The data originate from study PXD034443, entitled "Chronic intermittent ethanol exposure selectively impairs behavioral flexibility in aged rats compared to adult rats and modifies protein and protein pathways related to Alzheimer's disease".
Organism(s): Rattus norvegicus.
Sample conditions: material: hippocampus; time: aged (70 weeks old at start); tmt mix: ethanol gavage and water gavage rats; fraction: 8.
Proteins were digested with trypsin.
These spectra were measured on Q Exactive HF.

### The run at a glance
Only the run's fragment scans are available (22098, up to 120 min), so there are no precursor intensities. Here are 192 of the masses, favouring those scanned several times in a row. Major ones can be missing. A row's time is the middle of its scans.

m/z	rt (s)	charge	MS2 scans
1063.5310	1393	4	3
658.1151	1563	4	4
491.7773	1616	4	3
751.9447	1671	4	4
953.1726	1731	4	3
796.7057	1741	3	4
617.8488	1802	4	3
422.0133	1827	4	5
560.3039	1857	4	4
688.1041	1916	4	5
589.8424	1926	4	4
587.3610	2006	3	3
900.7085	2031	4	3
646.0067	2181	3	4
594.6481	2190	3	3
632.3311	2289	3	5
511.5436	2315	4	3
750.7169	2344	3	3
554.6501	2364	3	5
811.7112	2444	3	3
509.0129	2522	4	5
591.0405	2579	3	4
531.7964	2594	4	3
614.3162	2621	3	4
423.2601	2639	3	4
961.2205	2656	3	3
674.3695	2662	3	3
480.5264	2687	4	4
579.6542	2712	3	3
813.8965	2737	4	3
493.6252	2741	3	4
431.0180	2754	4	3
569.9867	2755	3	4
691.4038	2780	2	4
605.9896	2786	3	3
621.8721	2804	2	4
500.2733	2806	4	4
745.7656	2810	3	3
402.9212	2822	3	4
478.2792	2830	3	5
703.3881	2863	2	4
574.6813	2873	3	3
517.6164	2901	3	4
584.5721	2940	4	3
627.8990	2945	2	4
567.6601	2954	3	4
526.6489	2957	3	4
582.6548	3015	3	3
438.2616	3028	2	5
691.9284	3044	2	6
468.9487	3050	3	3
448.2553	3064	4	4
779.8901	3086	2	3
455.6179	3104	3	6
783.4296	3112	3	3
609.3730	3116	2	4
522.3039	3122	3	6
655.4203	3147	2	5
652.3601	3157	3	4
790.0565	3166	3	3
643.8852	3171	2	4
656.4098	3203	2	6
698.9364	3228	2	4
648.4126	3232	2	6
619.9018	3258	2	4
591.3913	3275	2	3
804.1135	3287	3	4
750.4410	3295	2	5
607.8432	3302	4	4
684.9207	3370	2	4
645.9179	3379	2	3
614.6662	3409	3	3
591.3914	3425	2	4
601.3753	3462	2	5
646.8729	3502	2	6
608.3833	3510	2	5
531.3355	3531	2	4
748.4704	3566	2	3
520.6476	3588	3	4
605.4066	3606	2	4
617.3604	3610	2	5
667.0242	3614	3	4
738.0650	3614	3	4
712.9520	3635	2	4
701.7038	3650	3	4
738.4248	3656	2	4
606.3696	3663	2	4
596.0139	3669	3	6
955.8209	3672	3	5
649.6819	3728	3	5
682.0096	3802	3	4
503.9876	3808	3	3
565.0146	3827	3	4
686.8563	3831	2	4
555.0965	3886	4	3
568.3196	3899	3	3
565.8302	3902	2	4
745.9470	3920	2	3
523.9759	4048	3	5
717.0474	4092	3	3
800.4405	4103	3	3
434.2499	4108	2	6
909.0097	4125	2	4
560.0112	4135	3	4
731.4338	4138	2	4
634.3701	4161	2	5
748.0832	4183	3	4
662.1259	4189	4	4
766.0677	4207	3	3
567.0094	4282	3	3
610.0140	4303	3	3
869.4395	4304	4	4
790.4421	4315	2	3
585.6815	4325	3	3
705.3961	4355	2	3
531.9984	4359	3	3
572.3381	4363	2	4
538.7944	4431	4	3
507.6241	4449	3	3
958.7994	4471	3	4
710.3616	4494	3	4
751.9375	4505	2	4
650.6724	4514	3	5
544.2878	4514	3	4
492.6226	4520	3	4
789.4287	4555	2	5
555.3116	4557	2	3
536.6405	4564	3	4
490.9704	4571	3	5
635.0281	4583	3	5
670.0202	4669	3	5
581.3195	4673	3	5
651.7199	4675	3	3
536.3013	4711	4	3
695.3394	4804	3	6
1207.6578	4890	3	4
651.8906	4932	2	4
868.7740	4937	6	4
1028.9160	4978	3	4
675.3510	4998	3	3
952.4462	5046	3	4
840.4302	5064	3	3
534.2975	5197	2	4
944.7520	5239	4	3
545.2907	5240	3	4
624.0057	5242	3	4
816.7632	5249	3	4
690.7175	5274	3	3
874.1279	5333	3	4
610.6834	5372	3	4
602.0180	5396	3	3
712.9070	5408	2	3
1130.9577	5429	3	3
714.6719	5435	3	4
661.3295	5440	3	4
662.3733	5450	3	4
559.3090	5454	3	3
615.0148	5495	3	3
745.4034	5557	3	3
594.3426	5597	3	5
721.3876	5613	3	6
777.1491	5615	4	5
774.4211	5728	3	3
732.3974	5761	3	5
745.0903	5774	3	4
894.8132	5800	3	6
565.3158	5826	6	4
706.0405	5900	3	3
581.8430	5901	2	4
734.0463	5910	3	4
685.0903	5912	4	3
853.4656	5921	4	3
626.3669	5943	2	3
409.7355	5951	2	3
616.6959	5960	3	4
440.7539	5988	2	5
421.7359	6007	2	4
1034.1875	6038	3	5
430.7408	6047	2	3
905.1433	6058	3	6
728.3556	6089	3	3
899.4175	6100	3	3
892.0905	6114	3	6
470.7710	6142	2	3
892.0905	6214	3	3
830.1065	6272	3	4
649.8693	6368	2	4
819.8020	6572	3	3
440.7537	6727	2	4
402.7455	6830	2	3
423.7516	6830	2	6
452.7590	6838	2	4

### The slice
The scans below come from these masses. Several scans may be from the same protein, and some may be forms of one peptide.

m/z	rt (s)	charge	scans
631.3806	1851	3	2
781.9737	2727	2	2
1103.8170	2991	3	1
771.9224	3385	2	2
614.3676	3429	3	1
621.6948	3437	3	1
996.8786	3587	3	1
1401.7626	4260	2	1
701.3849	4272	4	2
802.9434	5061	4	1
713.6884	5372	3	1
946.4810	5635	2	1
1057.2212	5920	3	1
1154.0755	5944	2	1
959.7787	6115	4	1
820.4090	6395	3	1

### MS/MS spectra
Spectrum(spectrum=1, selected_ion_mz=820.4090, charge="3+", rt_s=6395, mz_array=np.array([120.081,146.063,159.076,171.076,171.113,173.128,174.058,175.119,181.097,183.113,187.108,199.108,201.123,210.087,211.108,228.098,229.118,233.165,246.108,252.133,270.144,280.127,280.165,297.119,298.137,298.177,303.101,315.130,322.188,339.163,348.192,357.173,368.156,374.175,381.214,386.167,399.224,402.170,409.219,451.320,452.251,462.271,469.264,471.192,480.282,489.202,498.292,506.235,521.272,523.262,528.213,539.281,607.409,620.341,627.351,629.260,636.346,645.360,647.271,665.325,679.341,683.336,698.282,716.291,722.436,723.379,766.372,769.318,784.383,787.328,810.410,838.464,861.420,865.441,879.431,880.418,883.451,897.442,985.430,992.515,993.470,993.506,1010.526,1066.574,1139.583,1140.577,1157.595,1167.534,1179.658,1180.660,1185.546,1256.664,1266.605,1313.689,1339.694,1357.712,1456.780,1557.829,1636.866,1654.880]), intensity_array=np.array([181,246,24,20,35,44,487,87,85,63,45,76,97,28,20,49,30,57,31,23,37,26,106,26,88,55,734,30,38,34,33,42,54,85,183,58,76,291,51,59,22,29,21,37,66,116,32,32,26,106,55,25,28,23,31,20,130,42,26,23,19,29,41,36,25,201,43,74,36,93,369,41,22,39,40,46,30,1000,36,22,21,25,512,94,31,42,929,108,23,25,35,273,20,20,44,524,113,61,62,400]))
Candidate: [+42.0106]-MEVSGTSAPTVTVFISSSLNSFR [confident, 99%]
Explained peaks:
mz,ion
897.442,y8
1157.595,y10
303.101,b2
1357.712,y12
1010.526,y9
174.058,b1
1654.880,y15
810.410,y7
402.170,b3
1256.664,y11
146.063,a1
723.379,y6
120.081,imm(F)
636.346,y5
489.202,b4
1456.780,y13
280.165,int. PTV-18
523.262,y4
201.123,int. TV
787.328,b8-18
175.119,y1
181.097,int. PT-18
374.175,a3
399.224,int. PTVT
199.108,int. PT
183.113,int. TV-18
1636.866,y15-18
1557.829,y14
298.177,int. PTV
528.213,b5-18
409.219,y3
228.098,int. SGT-18
880.418,y8-17
187.108,int. VS
1339.694,y12-18
173.128,int. TV-28
645.360,int. PTVTVF
1140.577,y10-17
879.431,y8-18
322.188,y2
270.144,int. APT
471.192,b4-18
716.291,b7-18
985.430,b10-18
171.113,int. PT-28
1185.546,b12-18
348.192,int. TVF
498.292,int. PTVTV
506.235,y4-17
246.108,int. SGT
1139.583,y10-18
229.118,int. EV
647.271,b6
993.506,y9-17
159.076,int. GT
252.133,int. APT-18
992.515,y9-18
629.260,b6-18
211.108,int. EV-18

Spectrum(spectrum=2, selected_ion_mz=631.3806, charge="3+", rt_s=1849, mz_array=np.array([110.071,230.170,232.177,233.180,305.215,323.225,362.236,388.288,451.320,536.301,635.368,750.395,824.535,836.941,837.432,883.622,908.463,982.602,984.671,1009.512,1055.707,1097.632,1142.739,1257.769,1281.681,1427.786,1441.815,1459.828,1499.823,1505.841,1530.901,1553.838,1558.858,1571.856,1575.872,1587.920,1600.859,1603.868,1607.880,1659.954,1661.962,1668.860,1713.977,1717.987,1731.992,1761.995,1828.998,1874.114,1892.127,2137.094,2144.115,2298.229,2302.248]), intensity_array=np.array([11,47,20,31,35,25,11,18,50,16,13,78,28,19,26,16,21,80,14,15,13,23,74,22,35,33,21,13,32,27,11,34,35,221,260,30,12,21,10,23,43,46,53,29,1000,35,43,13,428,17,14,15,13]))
Candidate: [+304.2071]-GSSVDSATK[+304.2071]K[+304.2071] [fairly confident, 90%]
Explained peaks:
mz,ion
1892.127,precursor
750.395,b5
1142.739,y5
451.320,y1
305.215,cleaved tag
837.432,b6
1257.769,y6
908.463,b7
1441.815,b9
883.622,y2
536.301,b3
1009.512,b8
984.671,y3
635.368,b4
1055.707,y4
1530.901,y9
362.236,b1

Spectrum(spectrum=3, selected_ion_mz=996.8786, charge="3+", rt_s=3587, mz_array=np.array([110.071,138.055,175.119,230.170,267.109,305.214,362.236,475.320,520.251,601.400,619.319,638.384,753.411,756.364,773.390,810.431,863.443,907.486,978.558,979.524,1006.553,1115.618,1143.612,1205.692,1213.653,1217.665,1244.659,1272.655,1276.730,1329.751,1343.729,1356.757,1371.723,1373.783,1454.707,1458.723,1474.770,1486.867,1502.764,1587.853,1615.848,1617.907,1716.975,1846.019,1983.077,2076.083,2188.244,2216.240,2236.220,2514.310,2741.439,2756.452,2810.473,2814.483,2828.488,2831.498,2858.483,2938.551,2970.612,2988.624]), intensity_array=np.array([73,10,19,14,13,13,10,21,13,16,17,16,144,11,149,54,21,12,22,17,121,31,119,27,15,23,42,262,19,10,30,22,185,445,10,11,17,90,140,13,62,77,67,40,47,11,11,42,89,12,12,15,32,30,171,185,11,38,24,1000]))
Candidate: [+304.2071]-GLYDGPVHEVMLPAK[+304.2071]PGSGTQAR [confident, 99%]
Explained peaks:
mz,ion
2988.624,precursor
1373.783,y11
1272.655,b9
1371.723,b10
773.390,y8
753.411,b4
1502.764,b11
1006.553,b7
1143.612,b8
1486.867,y12
2236.220,y19
1617.907,y13
110.071,imm(H)
1716.975,y14
1615.848,b12
810.431,b5
1983.077,y16
2216.240,b15
1244.659,a9
1846.019,y15
1115.618,a8
1343.729,a10
1205.692,y9
978.558,a7
1356.757,y11-17
475.320,b2
1276.730,y10
175.119,y1
1474.770,a11
619.319,y6
638.384,b3
601.400,int. PAK[+304.2071]
1587.853,a12
305.214,cleaved tag
267.109,int. HE
2514.310,y21
907.486,b6
2188.244,a15
756.364,y8-17
362.236,b1

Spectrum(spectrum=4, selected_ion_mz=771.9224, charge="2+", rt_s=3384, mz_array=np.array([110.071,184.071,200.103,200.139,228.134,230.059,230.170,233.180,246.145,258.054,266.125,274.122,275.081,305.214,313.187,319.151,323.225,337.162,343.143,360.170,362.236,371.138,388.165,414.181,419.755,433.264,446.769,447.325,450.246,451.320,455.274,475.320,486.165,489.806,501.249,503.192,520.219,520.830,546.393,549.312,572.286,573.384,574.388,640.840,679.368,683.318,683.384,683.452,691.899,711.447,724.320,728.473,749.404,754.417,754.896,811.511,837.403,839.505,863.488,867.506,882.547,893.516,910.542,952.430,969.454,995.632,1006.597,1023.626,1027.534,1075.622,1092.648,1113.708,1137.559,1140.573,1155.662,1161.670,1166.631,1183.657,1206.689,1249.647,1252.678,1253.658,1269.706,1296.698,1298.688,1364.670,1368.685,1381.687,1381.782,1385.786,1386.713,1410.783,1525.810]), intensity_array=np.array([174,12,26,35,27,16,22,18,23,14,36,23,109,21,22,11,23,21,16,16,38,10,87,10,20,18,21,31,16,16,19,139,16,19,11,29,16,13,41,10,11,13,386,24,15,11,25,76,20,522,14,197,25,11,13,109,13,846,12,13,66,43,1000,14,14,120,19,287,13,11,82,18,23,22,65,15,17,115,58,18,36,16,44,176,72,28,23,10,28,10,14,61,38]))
Candidate: [+304.2071]-GLVHQAIC[+57.0215]NLN [confident, 99%]
Explained peaks:
mz,ion
910.542,b6
839.505,b5
711.447,b4
574.388,b3
1023.626,b7
110.071,imm(H)
475.320,b2
995.632,a7
1183.657,b8
811.511,a5
275.081,int. C[+57.0215]N
388.165,int. IC[+57.0215]N
683.452,a4
882.547,a6
1155.662,a8
1410.783,b10
893.516,b6-17
546.393,a3
362.236,b1
266.125,int. HQ
447.325,a2
503.192,y4-17
228.134,y2-18
200.103,int. QA
640.840,b9-17^2
246.145,y2
274.122,int. IC[+57.0215]
313.187,int. QAI
446.769,b6-18^2
305.214,cleaved tag
337.162,int. HQA
1006.597,b7-17
1166.631,b8-17
520.219,y4
450.246,int. HQAI
969.454,y8
952.430,y8-17
501.249,int. IC[+57.0215]NL

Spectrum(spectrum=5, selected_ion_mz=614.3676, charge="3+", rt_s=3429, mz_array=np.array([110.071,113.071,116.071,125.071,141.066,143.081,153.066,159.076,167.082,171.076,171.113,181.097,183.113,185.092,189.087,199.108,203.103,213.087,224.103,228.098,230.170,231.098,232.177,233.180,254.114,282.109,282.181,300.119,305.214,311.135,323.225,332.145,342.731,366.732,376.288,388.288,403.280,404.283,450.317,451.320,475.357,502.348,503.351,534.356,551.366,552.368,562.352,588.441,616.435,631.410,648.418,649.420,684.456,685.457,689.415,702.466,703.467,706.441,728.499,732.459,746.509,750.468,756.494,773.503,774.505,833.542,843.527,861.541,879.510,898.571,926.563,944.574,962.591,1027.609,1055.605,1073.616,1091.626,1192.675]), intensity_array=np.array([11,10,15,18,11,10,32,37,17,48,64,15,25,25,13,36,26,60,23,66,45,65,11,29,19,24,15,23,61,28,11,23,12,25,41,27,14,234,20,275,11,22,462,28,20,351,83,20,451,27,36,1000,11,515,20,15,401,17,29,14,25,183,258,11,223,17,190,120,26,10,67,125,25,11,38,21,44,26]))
Candidate: [+304.2071]-VVISASTETPTK[+304.2071] [confident, 99%]
Explained peaks:
mz,ion
649.420,y3
685.457,b4-18
503.351,b2
616.435,b3
703.467,b4
552.368,y2
451.320,y1
756.494,b5-18
404.283,b1
774.505,b5
843.527,b6-18
750.468,y4
944.574,b7-18
861.541,b6
231.098,int. TE
171.113,int. TP-28
305.214,cleaved tag
213.087,int. TE-18
171.076,int. ST-18
1091.626,b8
376.288,a1
159.076,int. SA
199.108,int. TP
534.356,y2-18
631.410,y3-18
879.510,y5
203.103,int. TE-28
1192.675,b9
366.732,y4-18^2
746.509,a5
962.591,b7
332.145,int. TET
1073.616,b8-18
588.441,a3
833.542,a6
181.097,int. TP-18
732.459,y4-18
189.087,int. ST
475.357,a2
141.066,int. SA-18

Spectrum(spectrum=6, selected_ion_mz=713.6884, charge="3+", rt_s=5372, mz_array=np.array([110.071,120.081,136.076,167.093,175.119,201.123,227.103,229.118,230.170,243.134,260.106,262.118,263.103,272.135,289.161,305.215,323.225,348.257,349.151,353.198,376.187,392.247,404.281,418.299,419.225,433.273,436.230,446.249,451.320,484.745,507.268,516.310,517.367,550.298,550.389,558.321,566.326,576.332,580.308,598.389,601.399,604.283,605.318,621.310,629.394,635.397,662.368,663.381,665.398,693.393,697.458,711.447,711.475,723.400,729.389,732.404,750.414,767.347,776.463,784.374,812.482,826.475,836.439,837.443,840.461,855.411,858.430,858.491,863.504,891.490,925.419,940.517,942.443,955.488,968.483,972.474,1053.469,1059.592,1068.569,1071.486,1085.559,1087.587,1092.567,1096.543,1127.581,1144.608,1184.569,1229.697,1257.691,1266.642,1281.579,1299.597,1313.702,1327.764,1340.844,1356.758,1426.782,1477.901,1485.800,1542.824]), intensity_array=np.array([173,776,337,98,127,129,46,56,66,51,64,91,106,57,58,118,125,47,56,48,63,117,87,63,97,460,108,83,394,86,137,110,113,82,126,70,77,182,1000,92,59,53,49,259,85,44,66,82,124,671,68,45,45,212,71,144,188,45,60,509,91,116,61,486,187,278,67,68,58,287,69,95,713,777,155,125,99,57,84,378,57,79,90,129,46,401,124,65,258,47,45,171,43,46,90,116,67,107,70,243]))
Candidate: [+304.2071]-QM[+15.9949]LFDLESAYNAFNR [confident, 99%]
Explained peaks:
mz,ion
580.308,b2
955.488,b5
120.081,imm(F)
942.443,y8
693.393,b3
784.374,y6
433.273,b1
1071.486,y9
136.076,imm(Y)
891.490,b5-64
855.411,y7
621.310,y5
840.461,b4
1299.597,y11
507.268,y4
201.123,int. DL-28
175.119,y1
665.398,a3
1184.569,y10
305.215,cleaved tag
516.310,b2-64
436.230,y3
263.103,int. FD
1053.469,y9-18
262.118,int. FN
629.394,b3-64
1068.569,b6
925.419,y8-17
376.187,int. LFD
776.463,b4-64
289.161,y2
272.135,y2-17
229.118,int. DL
349.151,int. AYN
604.283,y5-17
243.134,int. LE
1266.642,b8-18
1281.579,y11-18
767.347,y6-17

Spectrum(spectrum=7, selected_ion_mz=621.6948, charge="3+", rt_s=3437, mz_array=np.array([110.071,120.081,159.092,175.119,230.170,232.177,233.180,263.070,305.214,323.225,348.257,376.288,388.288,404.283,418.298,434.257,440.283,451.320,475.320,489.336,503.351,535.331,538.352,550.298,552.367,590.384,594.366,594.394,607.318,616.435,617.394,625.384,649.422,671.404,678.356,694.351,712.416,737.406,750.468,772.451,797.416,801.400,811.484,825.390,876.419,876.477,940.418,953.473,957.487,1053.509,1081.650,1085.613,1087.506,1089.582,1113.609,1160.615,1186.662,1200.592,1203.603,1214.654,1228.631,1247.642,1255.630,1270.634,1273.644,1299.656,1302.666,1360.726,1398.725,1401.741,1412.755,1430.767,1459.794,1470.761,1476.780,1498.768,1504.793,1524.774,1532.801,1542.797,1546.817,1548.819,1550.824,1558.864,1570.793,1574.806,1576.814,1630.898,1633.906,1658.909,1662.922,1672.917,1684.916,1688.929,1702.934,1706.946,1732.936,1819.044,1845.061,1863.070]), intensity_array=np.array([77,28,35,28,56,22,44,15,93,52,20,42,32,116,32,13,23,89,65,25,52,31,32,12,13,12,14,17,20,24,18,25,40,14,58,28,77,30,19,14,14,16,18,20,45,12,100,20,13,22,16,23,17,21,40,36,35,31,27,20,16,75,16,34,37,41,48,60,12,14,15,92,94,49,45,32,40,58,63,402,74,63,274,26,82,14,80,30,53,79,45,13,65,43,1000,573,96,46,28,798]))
Candidate: [+304.2071]-VVISASTETPTK[+304.2071] and a sodium ion in place of a proton (+21.982 Da), position not fixed by the fragments [tentative, 40%]
Explained peaks:
mz,ion
1863.070,precursor
404.283,b1
1459.794,y11
305.214,cleaved tag
451.320,y1
1247.642,y9
1360.726,y10
503.351,b2
376.288,a1
1113.609,b8
649.422,y3
1160.615,y8
1186.662,a9
616.435,b3
1085.613,a8
1089.582,y7
1214.654,b9
750.468,y4
1412.755,b11
552.367,y2

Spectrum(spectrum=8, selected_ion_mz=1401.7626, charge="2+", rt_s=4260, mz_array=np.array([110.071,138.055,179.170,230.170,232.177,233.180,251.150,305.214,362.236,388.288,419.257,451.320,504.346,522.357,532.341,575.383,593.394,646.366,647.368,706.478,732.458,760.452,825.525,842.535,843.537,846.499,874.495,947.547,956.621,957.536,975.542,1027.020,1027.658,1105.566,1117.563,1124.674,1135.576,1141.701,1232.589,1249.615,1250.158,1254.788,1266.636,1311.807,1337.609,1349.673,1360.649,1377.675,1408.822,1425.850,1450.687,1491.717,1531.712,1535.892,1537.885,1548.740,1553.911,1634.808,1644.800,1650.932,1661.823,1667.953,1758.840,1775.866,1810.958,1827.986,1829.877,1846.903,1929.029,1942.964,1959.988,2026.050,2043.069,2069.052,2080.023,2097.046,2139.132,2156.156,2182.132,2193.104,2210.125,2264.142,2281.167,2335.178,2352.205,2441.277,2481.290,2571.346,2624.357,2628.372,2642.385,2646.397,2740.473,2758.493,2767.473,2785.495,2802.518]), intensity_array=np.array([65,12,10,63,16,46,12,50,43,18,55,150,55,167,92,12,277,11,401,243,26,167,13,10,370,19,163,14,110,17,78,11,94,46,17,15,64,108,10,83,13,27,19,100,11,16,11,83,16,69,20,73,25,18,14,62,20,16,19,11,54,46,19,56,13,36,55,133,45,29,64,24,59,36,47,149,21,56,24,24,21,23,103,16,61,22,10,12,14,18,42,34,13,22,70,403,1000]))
Candidate: [+304.2071]-GGIDINTC[+57.0215]NQNGLNALHLAAK[+304.2071] [confident, 99%]
Explained peaks:
mz,ion
2802.518,precursor
647.368,b4
843.537,y5
593.394,y3
706.478,y4
760.452,b5
522.357,y2
874.495,b6
451.320,y1
2097.046,b17
1846.903,b15
956.621,y6
1141.701,y8
2281.167,b19
1311.807,y10
1027.658,y7
532.341,b3
1249.615,b9
1377.675,b10
975.542,b7
1491.717,b11
1425.850,y11
110.071,imm(H)
1959.988,b16
1135.576,b8
1548.740,b12
2352.205,b20
2043.069,y16
1775.866,b14
2156.156,y17
419.257,b2
1829.877,b15-17
504.346,a3
1661.823,b13
305.214,cleaved tag
2080.023,b17-17
1667.953,y13
1105.566,b18^2
1929.029,y15
362.236,b1
1827.986,y14
2069.052,a17
1942.964,b16-17
1254.788,y9
732.458,a5
1531.712,b12-17
2026.050,y16-17
2182.132,a18
2193.104,b18-17
2264.142,b19-17
2441.277,y20
2139.132,y17-17
2210.125,b18
1553.911,y12
1644.800,b13-17
1758.840,b14-17
846.499,a6
957.536,b7-18
1117.563,b8-18
2335.178,b20-17
1349.673,a10
1408.822,y11-17
1124.674,y8-17
947.547,a7
1810.958,y14-17
251.150,int. LH
575.383,y3-18
1360.649,b10-17
1650.932,y13-17
1232.589,b9-17

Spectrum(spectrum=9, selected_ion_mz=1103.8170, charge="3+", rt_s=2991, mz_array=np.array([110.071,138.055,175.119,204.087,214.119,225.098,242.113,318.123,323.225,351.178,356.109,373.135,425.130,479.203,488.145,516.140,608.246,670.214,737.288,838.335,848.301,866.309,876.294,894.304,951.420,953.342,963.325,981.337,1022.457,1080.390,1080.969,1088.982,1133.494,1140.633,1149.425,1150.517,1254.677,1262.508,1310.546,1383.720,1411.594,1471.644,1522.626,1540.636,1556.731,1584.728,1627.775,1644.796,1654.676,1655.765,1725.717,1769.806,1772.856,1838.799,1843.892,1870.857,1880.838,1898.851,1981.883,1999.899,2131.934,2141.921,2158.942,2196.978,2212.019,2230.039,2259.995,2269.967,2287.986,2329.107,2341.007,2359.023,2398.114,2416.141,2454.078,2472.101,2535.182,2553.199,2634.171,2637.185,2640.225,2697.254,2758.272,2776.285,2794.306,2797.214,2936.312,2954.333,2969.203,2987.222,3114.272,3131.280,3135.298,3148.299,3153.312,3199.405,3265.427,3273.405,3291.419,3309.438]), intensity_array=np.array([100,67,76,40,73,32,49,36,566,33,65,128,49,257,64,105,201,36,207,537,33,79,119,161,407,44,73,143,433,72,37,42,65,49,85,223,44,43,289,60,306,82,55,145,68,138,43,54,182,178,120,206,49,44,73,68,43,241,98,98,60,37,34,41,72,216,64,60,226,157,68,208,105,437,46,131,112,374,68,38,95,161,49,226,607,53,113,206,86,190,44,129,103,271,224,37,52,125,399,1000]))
Candidate: [+304.2071]-Q[-17.0265]EDC[+57.0215]PGSHSVSLANETC[+57.0215]QALTEEGSC[+57.0215]R [tentative, 60%]
Explained peaks:
mz,ion
3309.438,precursor
838.335,y7
1022.457,y9
951.420,y8
1411.594,y12
1310.546,y11
479.203,y4
1898.851,b15
2287.986,b18
1150.517,y10
2359.023,b19
737.288,y6
1769.806,b14
608.246,y5
1654.676,y14
1655.765,b13
1540.636,y13
1584.728,b12
2472.101,b20
1725.717,y15
3135.298,b26
110.071,imm(H)
1981.883,b16-18
1999.899,b16
1471.644,b11
175.119,y1
1556.731,a12
1870.857,a15
2341.007,b19-18
1133.494,y10-17
2259.995,a18
2269.967,b18-18
1522.626,y13-18
242.113,int. PGS
2454.078,b20-18
1838.799,y16
1627.775,a13
1880.838,b15-18
2141.921,b17-18
318.123,y2-17

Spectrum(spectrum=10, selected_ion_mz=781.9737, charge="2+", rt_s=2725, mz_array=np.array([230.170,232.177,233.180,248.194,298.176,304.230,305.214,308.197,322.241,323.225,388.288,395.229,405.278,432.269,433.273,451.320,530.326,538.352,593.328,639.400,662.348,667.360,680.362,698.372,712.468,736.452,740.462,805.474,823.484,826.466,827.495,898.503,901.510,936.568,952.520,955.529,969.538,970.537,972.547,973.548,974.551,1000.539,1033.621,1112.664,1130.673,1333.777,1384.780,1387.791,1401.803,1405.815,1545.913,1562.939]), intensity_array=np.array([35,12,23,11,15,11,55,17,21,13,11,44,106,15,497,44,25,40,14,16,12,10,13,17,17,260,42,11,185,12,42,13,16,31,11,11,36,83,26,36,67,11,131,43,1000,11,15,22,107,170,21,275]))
Candidate: [+304.2071]-QPPISPTSK[+304.2071] [confident, 99%]
Explained peaks:
mz,ion
1130.673,y8
433.273,b1
1562.939,precursor
736.452,y4
823.484,y5
1033.621,y7
405.278,a1
305.214,cleaved tag
451.320,y1
395.229,int. PPIS
1112.664,y8-18
827.495,b5
740.462,b4
538.352,y2
936.568,y6
530.326,b2
712.468,a4
308.197,int. PPI
639.400,y3
298.176,int. PIS
593.328,int. PPISPT
805.474,y5-18

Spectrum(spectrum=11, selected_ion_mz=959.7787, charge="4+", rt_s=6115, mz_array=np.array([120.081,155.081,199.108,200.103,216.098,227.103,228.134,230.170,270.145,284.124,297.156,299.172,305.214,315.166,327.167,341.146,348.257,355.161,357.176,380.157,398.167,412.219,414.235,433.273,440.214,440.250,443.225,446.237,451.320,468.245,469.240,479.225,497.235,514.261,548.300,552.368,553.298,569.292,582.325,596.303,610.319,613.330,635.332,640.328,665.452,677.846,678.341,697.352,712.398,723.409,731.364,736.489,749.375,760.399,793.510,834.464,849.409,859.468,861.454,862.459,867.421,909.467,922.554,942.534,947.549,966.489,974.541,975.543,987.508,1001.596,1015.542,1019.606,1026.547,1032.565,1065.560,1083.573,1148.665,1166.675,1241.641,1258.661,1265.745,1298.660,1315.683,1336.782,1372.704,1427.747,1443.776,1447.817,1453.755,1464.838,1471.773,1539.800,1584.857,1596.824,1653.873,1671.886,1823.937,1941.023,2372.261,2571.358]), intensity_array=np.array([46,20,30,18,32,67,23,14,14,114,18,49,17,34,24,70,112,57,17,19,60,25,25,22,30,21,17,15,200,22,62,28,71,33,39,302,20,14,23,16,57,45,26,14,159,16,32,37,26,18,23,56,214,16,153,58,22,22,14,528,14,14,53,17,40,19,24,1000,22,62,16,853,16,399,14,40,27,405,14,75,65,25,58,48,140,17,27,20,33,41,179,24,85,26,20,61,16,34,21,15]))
Candidate: [+304.2071]-QDSNLIGPEGGVLSSTVVSQVQAVFPEGALTK[+304.2071] [confident, 99%]
Explained peaks:
mz,ion
975.543,b6
1019.606,y7
862.459,b5
1166.675,y8
1032.565,b7
552.368,y2
749.375,b4
451.320,y1
1471.773,b12
665.452,y3
793.510,y5
1372.704,b11
284.124,int. GPE
1584.857,b13
1258.661,b9
341.146,int. GPEG
227.103,int. PE
1265.745,y9
1001.596,y7-18
1671.886,b14
834.464,a5
1315.683,b10
355.161,int. PEGA
736.489,y4
922.554,y6
299.172,int. VQA
1336.782,y10
120.081,imm(F)
1464.838,y11
947.549,a6
548.300,b2
1941.023,b17-18
315.166,int. SNL
1453.755,b12-18
216.098,int. SQ
199.108,int. PE-28
440.214,int. PEGGV
1443.776,a12
1148.665,y8-18
635.332,b3
1298.660,b10-17
414.235,int. VVSQ
731.364,b4-18
228.134,int. NL
468.245,int. PEGAL
433.273,b1
2372.261,b21
553.298,int. PEGGVL
155.081,int. GP
1653.873,b14-18
1447.817,y11-17
200.103,int. QA
297.156,int. SNL-18
305.214,cleaved tag
443.225,int. SQVQ
1015.542,b7-17
446.237,int. QAVF
2571.358,b23
569.292,int. PEGALT
1241.641,b9-17

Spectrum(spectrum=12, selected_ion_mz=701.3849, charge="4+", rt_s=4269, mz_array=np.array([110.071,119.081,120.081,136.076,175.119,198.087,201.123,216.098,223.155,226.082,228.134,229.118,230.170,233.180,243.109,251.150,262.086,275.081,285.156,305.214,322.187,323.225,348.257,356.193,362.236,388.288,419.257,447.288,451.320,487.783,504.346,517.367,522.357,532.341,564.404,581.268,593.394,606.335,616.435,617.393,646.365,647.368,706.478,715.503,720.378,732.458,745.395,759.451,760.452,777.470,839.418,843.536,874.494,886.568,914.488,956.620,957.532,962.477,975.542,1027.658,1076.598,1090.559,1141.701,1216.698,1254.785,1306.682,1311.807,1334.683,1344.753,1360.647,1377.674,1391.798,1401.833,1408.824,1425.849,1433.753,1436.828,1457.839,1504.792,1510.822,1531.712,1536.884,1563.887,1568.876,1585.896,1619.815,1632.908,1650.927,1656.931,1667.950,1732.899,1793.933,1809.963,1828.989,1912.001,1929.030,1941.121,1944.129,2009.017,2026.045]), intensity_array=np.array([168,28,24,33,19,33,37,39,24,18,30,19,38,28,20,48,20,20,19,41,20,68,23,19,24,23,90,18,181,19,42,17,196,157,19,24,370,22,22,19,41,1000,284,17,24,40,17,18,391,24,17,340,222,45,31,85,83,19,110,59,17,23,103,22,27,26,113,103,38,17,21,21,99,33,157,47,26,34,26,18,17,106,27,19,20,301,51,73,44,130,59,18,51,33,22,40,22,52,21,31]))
The same neutral mass as scan 8, at another charge and at about the same time. Recurring here: scan 8's y6, y7, y8, y9, y10, y11, y13 and y15.
Candidate: [+304.2071]-GGIDINTC[+57.0215]NQNGLNALHLAAK[+304.2071] [confident, 99%]
Explained peaks:
mz,ion
647.368,b4
760.452,b5
593.394,y3
843.536,y5
706.478,y4
874.494,b6
522.357,y2
451.320,y1
110.071,imm(H)
532.341,b3
1425.849,y11
1667.950,y13
1311.807,y10
975.542,b7
1536.884,y12-17
1141.701,y8
419.257,b2
956.620,y6
957.532,b7-18
1650.927,y13-17
1027.658,y7
251.150,int. LH
504.346,a3
305.214,cleaved tag
732.458,a5
1929.030,y15
216.098,int. NT
201.123,int. ID-28
198.087,int. NT-18
1408.824,y11-17
2026.045,y16-17
914.488,y14^2
228.134,int. IN
1254.785,y9
362.236,b1
223.155,int. LH-28
1912.001,y15-17
1377.674,b10
322.187,int. ALH
262.086,int. TC[+57.0215]
275.081,int. C[+57.0215]N
243.109,int. NQ
229.118,int. ID
285.156,int. NGL
356.193,int. GLNA
1531.712,b12-17
1360.647,b10-17

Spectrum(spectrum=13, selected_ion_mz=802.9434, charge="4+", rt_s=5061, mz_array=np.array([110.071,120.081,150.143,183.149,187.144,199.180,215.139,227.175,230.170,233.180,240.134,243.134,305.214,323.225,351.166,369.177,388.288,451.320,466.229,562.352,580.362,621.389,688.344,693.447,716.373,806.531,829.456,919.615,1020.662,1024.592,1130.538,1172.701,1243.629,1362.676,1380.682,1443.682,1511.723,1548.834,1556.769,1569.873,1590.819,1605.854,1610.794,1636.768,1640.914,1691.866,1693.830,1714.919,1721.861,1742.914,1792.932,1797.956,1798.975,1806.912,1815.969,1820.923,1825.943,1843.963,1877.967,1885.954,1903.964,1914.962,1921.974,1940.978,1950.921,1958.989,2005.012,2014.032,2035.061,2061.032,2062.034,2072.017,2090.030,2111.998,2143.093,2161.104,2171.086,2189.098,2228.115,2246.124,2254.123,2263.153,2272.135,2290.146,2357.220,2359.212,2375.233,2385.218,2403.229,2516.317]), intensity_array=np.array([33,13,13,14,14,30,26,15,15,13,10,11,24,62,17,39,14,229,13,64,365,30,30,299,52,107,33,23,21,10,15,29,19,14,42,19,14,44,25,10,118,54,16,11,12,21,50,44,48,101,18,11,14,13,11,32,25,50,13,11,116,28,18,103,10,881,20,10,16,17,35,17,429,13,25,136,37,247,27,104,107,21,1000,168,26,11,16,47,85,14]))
Candidate: [+304.2071]-Q[-17.0265]GVTPLHLASQEGHTDMVTLLLEK[+304.2071] [doubtful, 35%]; [+304.2071]-QGVTPLHLASQ[-17.0265]EGHTDMVTLLLEK[+304.2071] [doubtful, 35%]
Explained peaks for the first candidate:
mz,ion
2272.135,b19-18
1958.989,b16
2090.030,b17
580.362,y2
693.447,y3
2189.098,b18
451.320,y1
2290.146,b19
2161.104,a18
806.531,y4
1940.978,b16-18
1742.914,b14
2403.229,b20
562.352,y2-18
1605.854,b13
1843.963,b15
2385.218,b20-18
1714.919,a14
1548.834,b12
2171.086,b18-18
2062.034,a17
110.071,imm(H)
199.180,int. LL-28
215.139,int. TL
1825.943,b15-18
305.214,cleaved tag
919.615,y5
1020.662,y6
2072.017,b17-18
2375.233,a20
227.175,int. LL
187.144,int. TL-28
2516.317,b21
243.134,int. LE
1815.969,a15

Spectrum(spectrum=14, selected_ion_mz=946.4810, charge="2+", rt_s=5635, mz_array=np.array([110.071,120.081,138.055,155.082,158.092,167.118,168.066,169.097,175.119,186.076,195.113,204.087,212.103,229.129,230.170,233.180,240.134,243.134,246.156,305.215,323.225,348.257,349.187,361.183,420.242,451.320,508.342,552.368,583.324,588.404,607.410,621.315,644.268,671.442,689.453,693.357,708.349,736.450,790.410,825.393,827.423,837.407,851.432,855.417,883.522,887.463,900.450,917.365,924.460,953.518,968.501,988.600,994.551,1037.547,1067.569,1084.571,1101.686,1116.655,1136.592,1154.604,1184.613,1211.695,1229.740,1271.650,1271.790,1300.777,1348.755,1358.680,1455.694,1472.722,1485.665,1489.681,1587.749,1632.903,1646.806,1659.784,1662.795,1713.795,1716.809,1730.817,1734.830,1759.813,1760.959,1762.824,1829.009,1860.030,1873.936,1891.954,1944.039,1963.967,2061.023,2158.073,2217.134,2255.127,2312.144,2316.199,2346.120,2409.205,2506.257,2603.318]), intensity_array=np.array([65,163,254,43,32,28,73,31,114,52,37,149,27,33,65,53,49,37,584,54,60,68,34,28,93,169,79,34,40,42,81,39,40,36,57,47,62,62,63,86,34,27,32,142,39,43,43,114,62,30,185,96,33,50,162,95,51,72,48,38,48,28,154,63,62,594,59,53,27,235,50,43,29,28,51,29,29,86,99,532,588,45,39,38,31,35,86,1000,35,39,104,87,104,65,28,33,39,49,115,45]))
Candidate: [+304.2071]-DNSSFLVSFMVDAR [confident, 99%]
Explained peaks:
mz,ion
1891.954,precursor
246.156,y2
1472.722,y13
968.501,b6
120.081,imm(F)
1067.569,b7
855.417,b5
175.119,y1
420.242,b1
825.393,y7
1271.650,y11
708.349,b4
924.460,y8
305.215,cleaved tag
1358.680,y12
1646.806,b12
1037.547,y9
1136.592,b8-18
1184.613,y10
621.315,b3
1154.604,b8
827.423,a5
229.129,y2-17
158.092,y1-17
361.183,y3
1455.694,y13-17
837.407,b5-18

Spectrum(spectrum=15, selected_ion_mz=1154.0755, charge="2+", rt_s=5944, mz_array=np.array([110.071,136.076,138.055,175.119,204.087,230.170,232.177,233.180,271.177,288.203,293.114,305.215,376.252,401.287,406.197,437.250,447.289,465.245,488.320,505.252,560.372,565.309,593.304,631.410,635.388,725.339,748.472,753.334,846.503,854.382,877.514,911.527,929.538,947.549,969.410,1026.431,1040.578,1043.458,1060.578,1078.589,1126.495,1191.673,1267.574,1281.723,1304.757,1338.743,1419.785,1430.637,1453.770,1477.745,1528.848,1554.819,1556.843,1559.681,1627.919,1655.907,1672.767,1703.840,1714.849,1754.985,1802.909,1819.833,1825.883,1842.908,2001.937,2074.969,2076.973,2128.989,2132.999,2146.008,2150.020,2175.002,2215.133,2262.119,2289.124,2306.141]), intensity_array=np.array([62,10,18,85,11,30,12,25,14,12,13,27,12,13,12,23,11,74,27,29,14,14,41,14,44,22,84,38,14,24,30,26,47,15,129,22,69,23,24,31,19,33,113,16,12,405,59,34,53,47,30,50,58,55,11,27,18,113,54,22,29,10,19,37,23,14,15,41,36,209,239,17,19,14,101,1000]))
Candidate: [+304.2071]-C[+57.0215]QC[+57.0215]TDGQIYEIFSLIR [confident, 99%]
Explained peaks:
mz,ion
1338.743,y11
969.410,b5
1267.574,b8
175.119,y1
748.472,y6
465.245,b1
1040.578,y8
1559.681,b10
1714.849,y14
1453.770,y12
1554.819,y13
635.388,y5
593.304,b2
753.334,b3
1842.908,y15
1430.637,b9
877.514,y7
305.215,cleaved tag
488.320,y4
854.382,b4
437.250,a1
2001.937,b14-18
1026.431,b6
725.339,a3
1825.883,y15-17
1672.767,b11
1281.723,y10
271.177,y2-17
565.309,a2
401.287,y3
406.197,int. IYE
288.203,y2
1819.833,b12
136.076,imm(Y)

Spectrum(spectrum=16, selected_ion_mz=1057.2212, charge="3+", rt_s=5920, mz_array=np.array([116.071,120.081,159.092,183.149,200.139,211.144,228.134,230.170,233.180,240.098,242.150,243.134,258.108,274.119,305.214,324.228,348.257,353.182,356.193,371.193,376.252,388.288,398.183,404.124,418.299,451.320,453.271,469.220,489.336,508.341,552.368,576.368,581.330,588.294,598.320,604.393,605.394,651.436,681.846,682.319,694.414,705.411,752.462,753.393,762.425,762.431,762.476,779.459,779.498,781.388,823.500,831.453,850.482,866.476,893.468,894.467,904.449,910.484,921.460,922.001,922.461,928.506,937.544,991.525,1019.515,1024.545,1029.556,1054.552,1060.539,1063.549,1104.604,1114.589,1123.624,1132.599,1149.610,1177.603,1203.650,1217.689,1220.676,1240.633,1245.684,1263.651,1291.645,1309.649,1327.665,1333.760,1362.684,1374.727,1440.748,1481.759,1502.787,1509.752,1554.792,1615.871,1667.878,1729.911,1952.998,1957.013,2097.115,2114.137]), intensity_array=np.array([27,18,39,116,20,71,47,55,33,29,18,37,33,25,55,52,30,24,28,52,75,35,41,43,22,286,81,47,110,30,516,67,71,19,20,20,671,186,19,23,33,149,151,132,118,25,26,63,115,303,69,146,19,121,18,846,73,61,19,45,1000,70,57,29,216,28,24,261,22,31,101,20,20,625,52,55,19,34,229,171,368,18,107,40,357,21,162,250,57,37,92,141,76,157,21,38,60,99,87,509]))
Candidate: [+304.2071]-ALSEGC[+57.0215]PLLEQLNISWC[+57.0215]DQVTK[+304.2071] [confident, 99%]
Explained peaks:
mz,ion
922.461,b6
894.467,a6
1132.599,b8
552.368,y2
1245.684,b9
1327.665,y8
451.320,y1
1054.552,y6
1374.727,b10
1019.515,b7
651.436,y3
1240.633,y7
1615.871,b12
705.411,b4
183.149,int. PL-28
779.498,y4
489.336,b2
1104.604,a8
1502.787,b11
453.271,int. PLLE
1554.792,y10
376.252,b1
904.449,b6-18
211.144,int. PL
581.330,int. PLLEQ
576.368,b3
1440.748,y9
305.214,cleaved tag
324.228,int. PLL
371.193,int. LEQ
228.134,int. LN
404.124,int. C[+57.0215]DQ
1309.649,y8-18
159.092,imm(W)
1729.911,b13
243.134,int. LE
1217.689,a9
258.108,int. EQ
694.414,int. PLLEQL
348.257,a1
240.098,int. EQ-18
991.525,a7
356.193,int. QLN
274.119,int. SW
762.431,b5
353.182,int. LEQ-18
1667.878,y11
200.139,int. LN-28
1114.589,b8-18
242.150,int. QL

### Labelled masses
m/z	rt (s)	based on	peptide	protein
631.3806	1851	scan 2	[+304.2071]-GSSVDSATK[+304.2071]K[+304.2071]	Ank2
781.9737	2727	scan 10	[+304.2071]-QPPISPTSK[+304.2071]	Ank2
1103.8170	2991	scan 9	[+304.2071]-Q[-17.0265]EDC[+57.0215]PGSHSVSLANETC[+57.0215]QALTEEGSC[+57.0215]R (uncertain)	Ank2, if the peptide is right
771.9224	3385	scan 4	[+304.2071]-GLVHQAIC[+57.0215]NLN	Ank2
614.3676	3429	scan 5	[+304.2071]-VVISASTETPTK[+304.2071]	Ank2
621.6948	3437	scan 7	[+304.2071]-VVISASTETPTK[+304.2071] and a sodium ion in place of a proton (+21.982 Da), position not fixed by the fragments (only a guess)	Ank2, if the peptide is right
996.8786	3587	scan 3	[+304.2071]-GLYDGPVHEVMLPAK[+304.2071]PGSGTQAR	Dpysl4
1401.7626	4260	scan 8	[+304.2071]-GGIDINTC[+57.0215]NQNGLNALHLAAK[+304.2071]	Ank2
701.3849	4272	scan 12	[+304.2071]-GGIDINTC[+57.0215]NQNGLNALHLAAK[+304.2071]	Ank2
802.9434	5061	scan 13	[+304.2071]-Q[-17.0265]GVTPLHLASQEGHTDMVTLLLEK[+304.2071] (only a guess)	Ank2, if the peptide is right
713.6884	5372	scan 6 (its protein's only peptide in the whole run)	[+304.2071]-QM[+15.9949]LFDLESAYNAFNR	Vps28 (rests on one peptide)
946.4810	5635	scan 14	[+304.2071]-DNSSFLVSFMVDAR	Ank2
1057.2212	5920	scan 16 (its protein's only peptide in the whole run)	[+304.2071]-ALSEGC[+57.0215]PLLEQLNISWC[+57.0215]DQVTK[+304.2071]	Fbxl20 (rests on one peptide)
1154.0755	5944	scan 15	[+304.2071]-C[+57.0215]QC[+57.0215]TDGQIYEIFSLIR	Dpysl4
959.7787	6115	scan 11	[+304.2071]-QDSNLIGPEGGVLSSTVVSQVQAVFPEGALTK[+304.2071]	Ank2
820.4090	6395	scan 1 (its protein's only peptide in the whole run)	[+42.0106]-MEVSGTSAPTVTVFISSSLNSFR	Tbcb (rests on one peptide)

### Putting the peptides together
- Scans 2, 4, 5, 8, 10, 11, 12 and 14: 7 peptides of Ankyrin 2 (Ank2, F1M9N9). These scans cover residues 32-52, 66-75, 955-968, 1150-1181, 1430-1440, 1956-1964 and 3191-3202 of its 3928 residues. Scans 7, 9 and 13 may belong here too.
- Scans 3 and 15: 2 peptides of Dihydropyrimidinase-related protein 4 (Dpysl4, Q62951). These scans cover residues 166-181 and 489-511 of its 564 residues.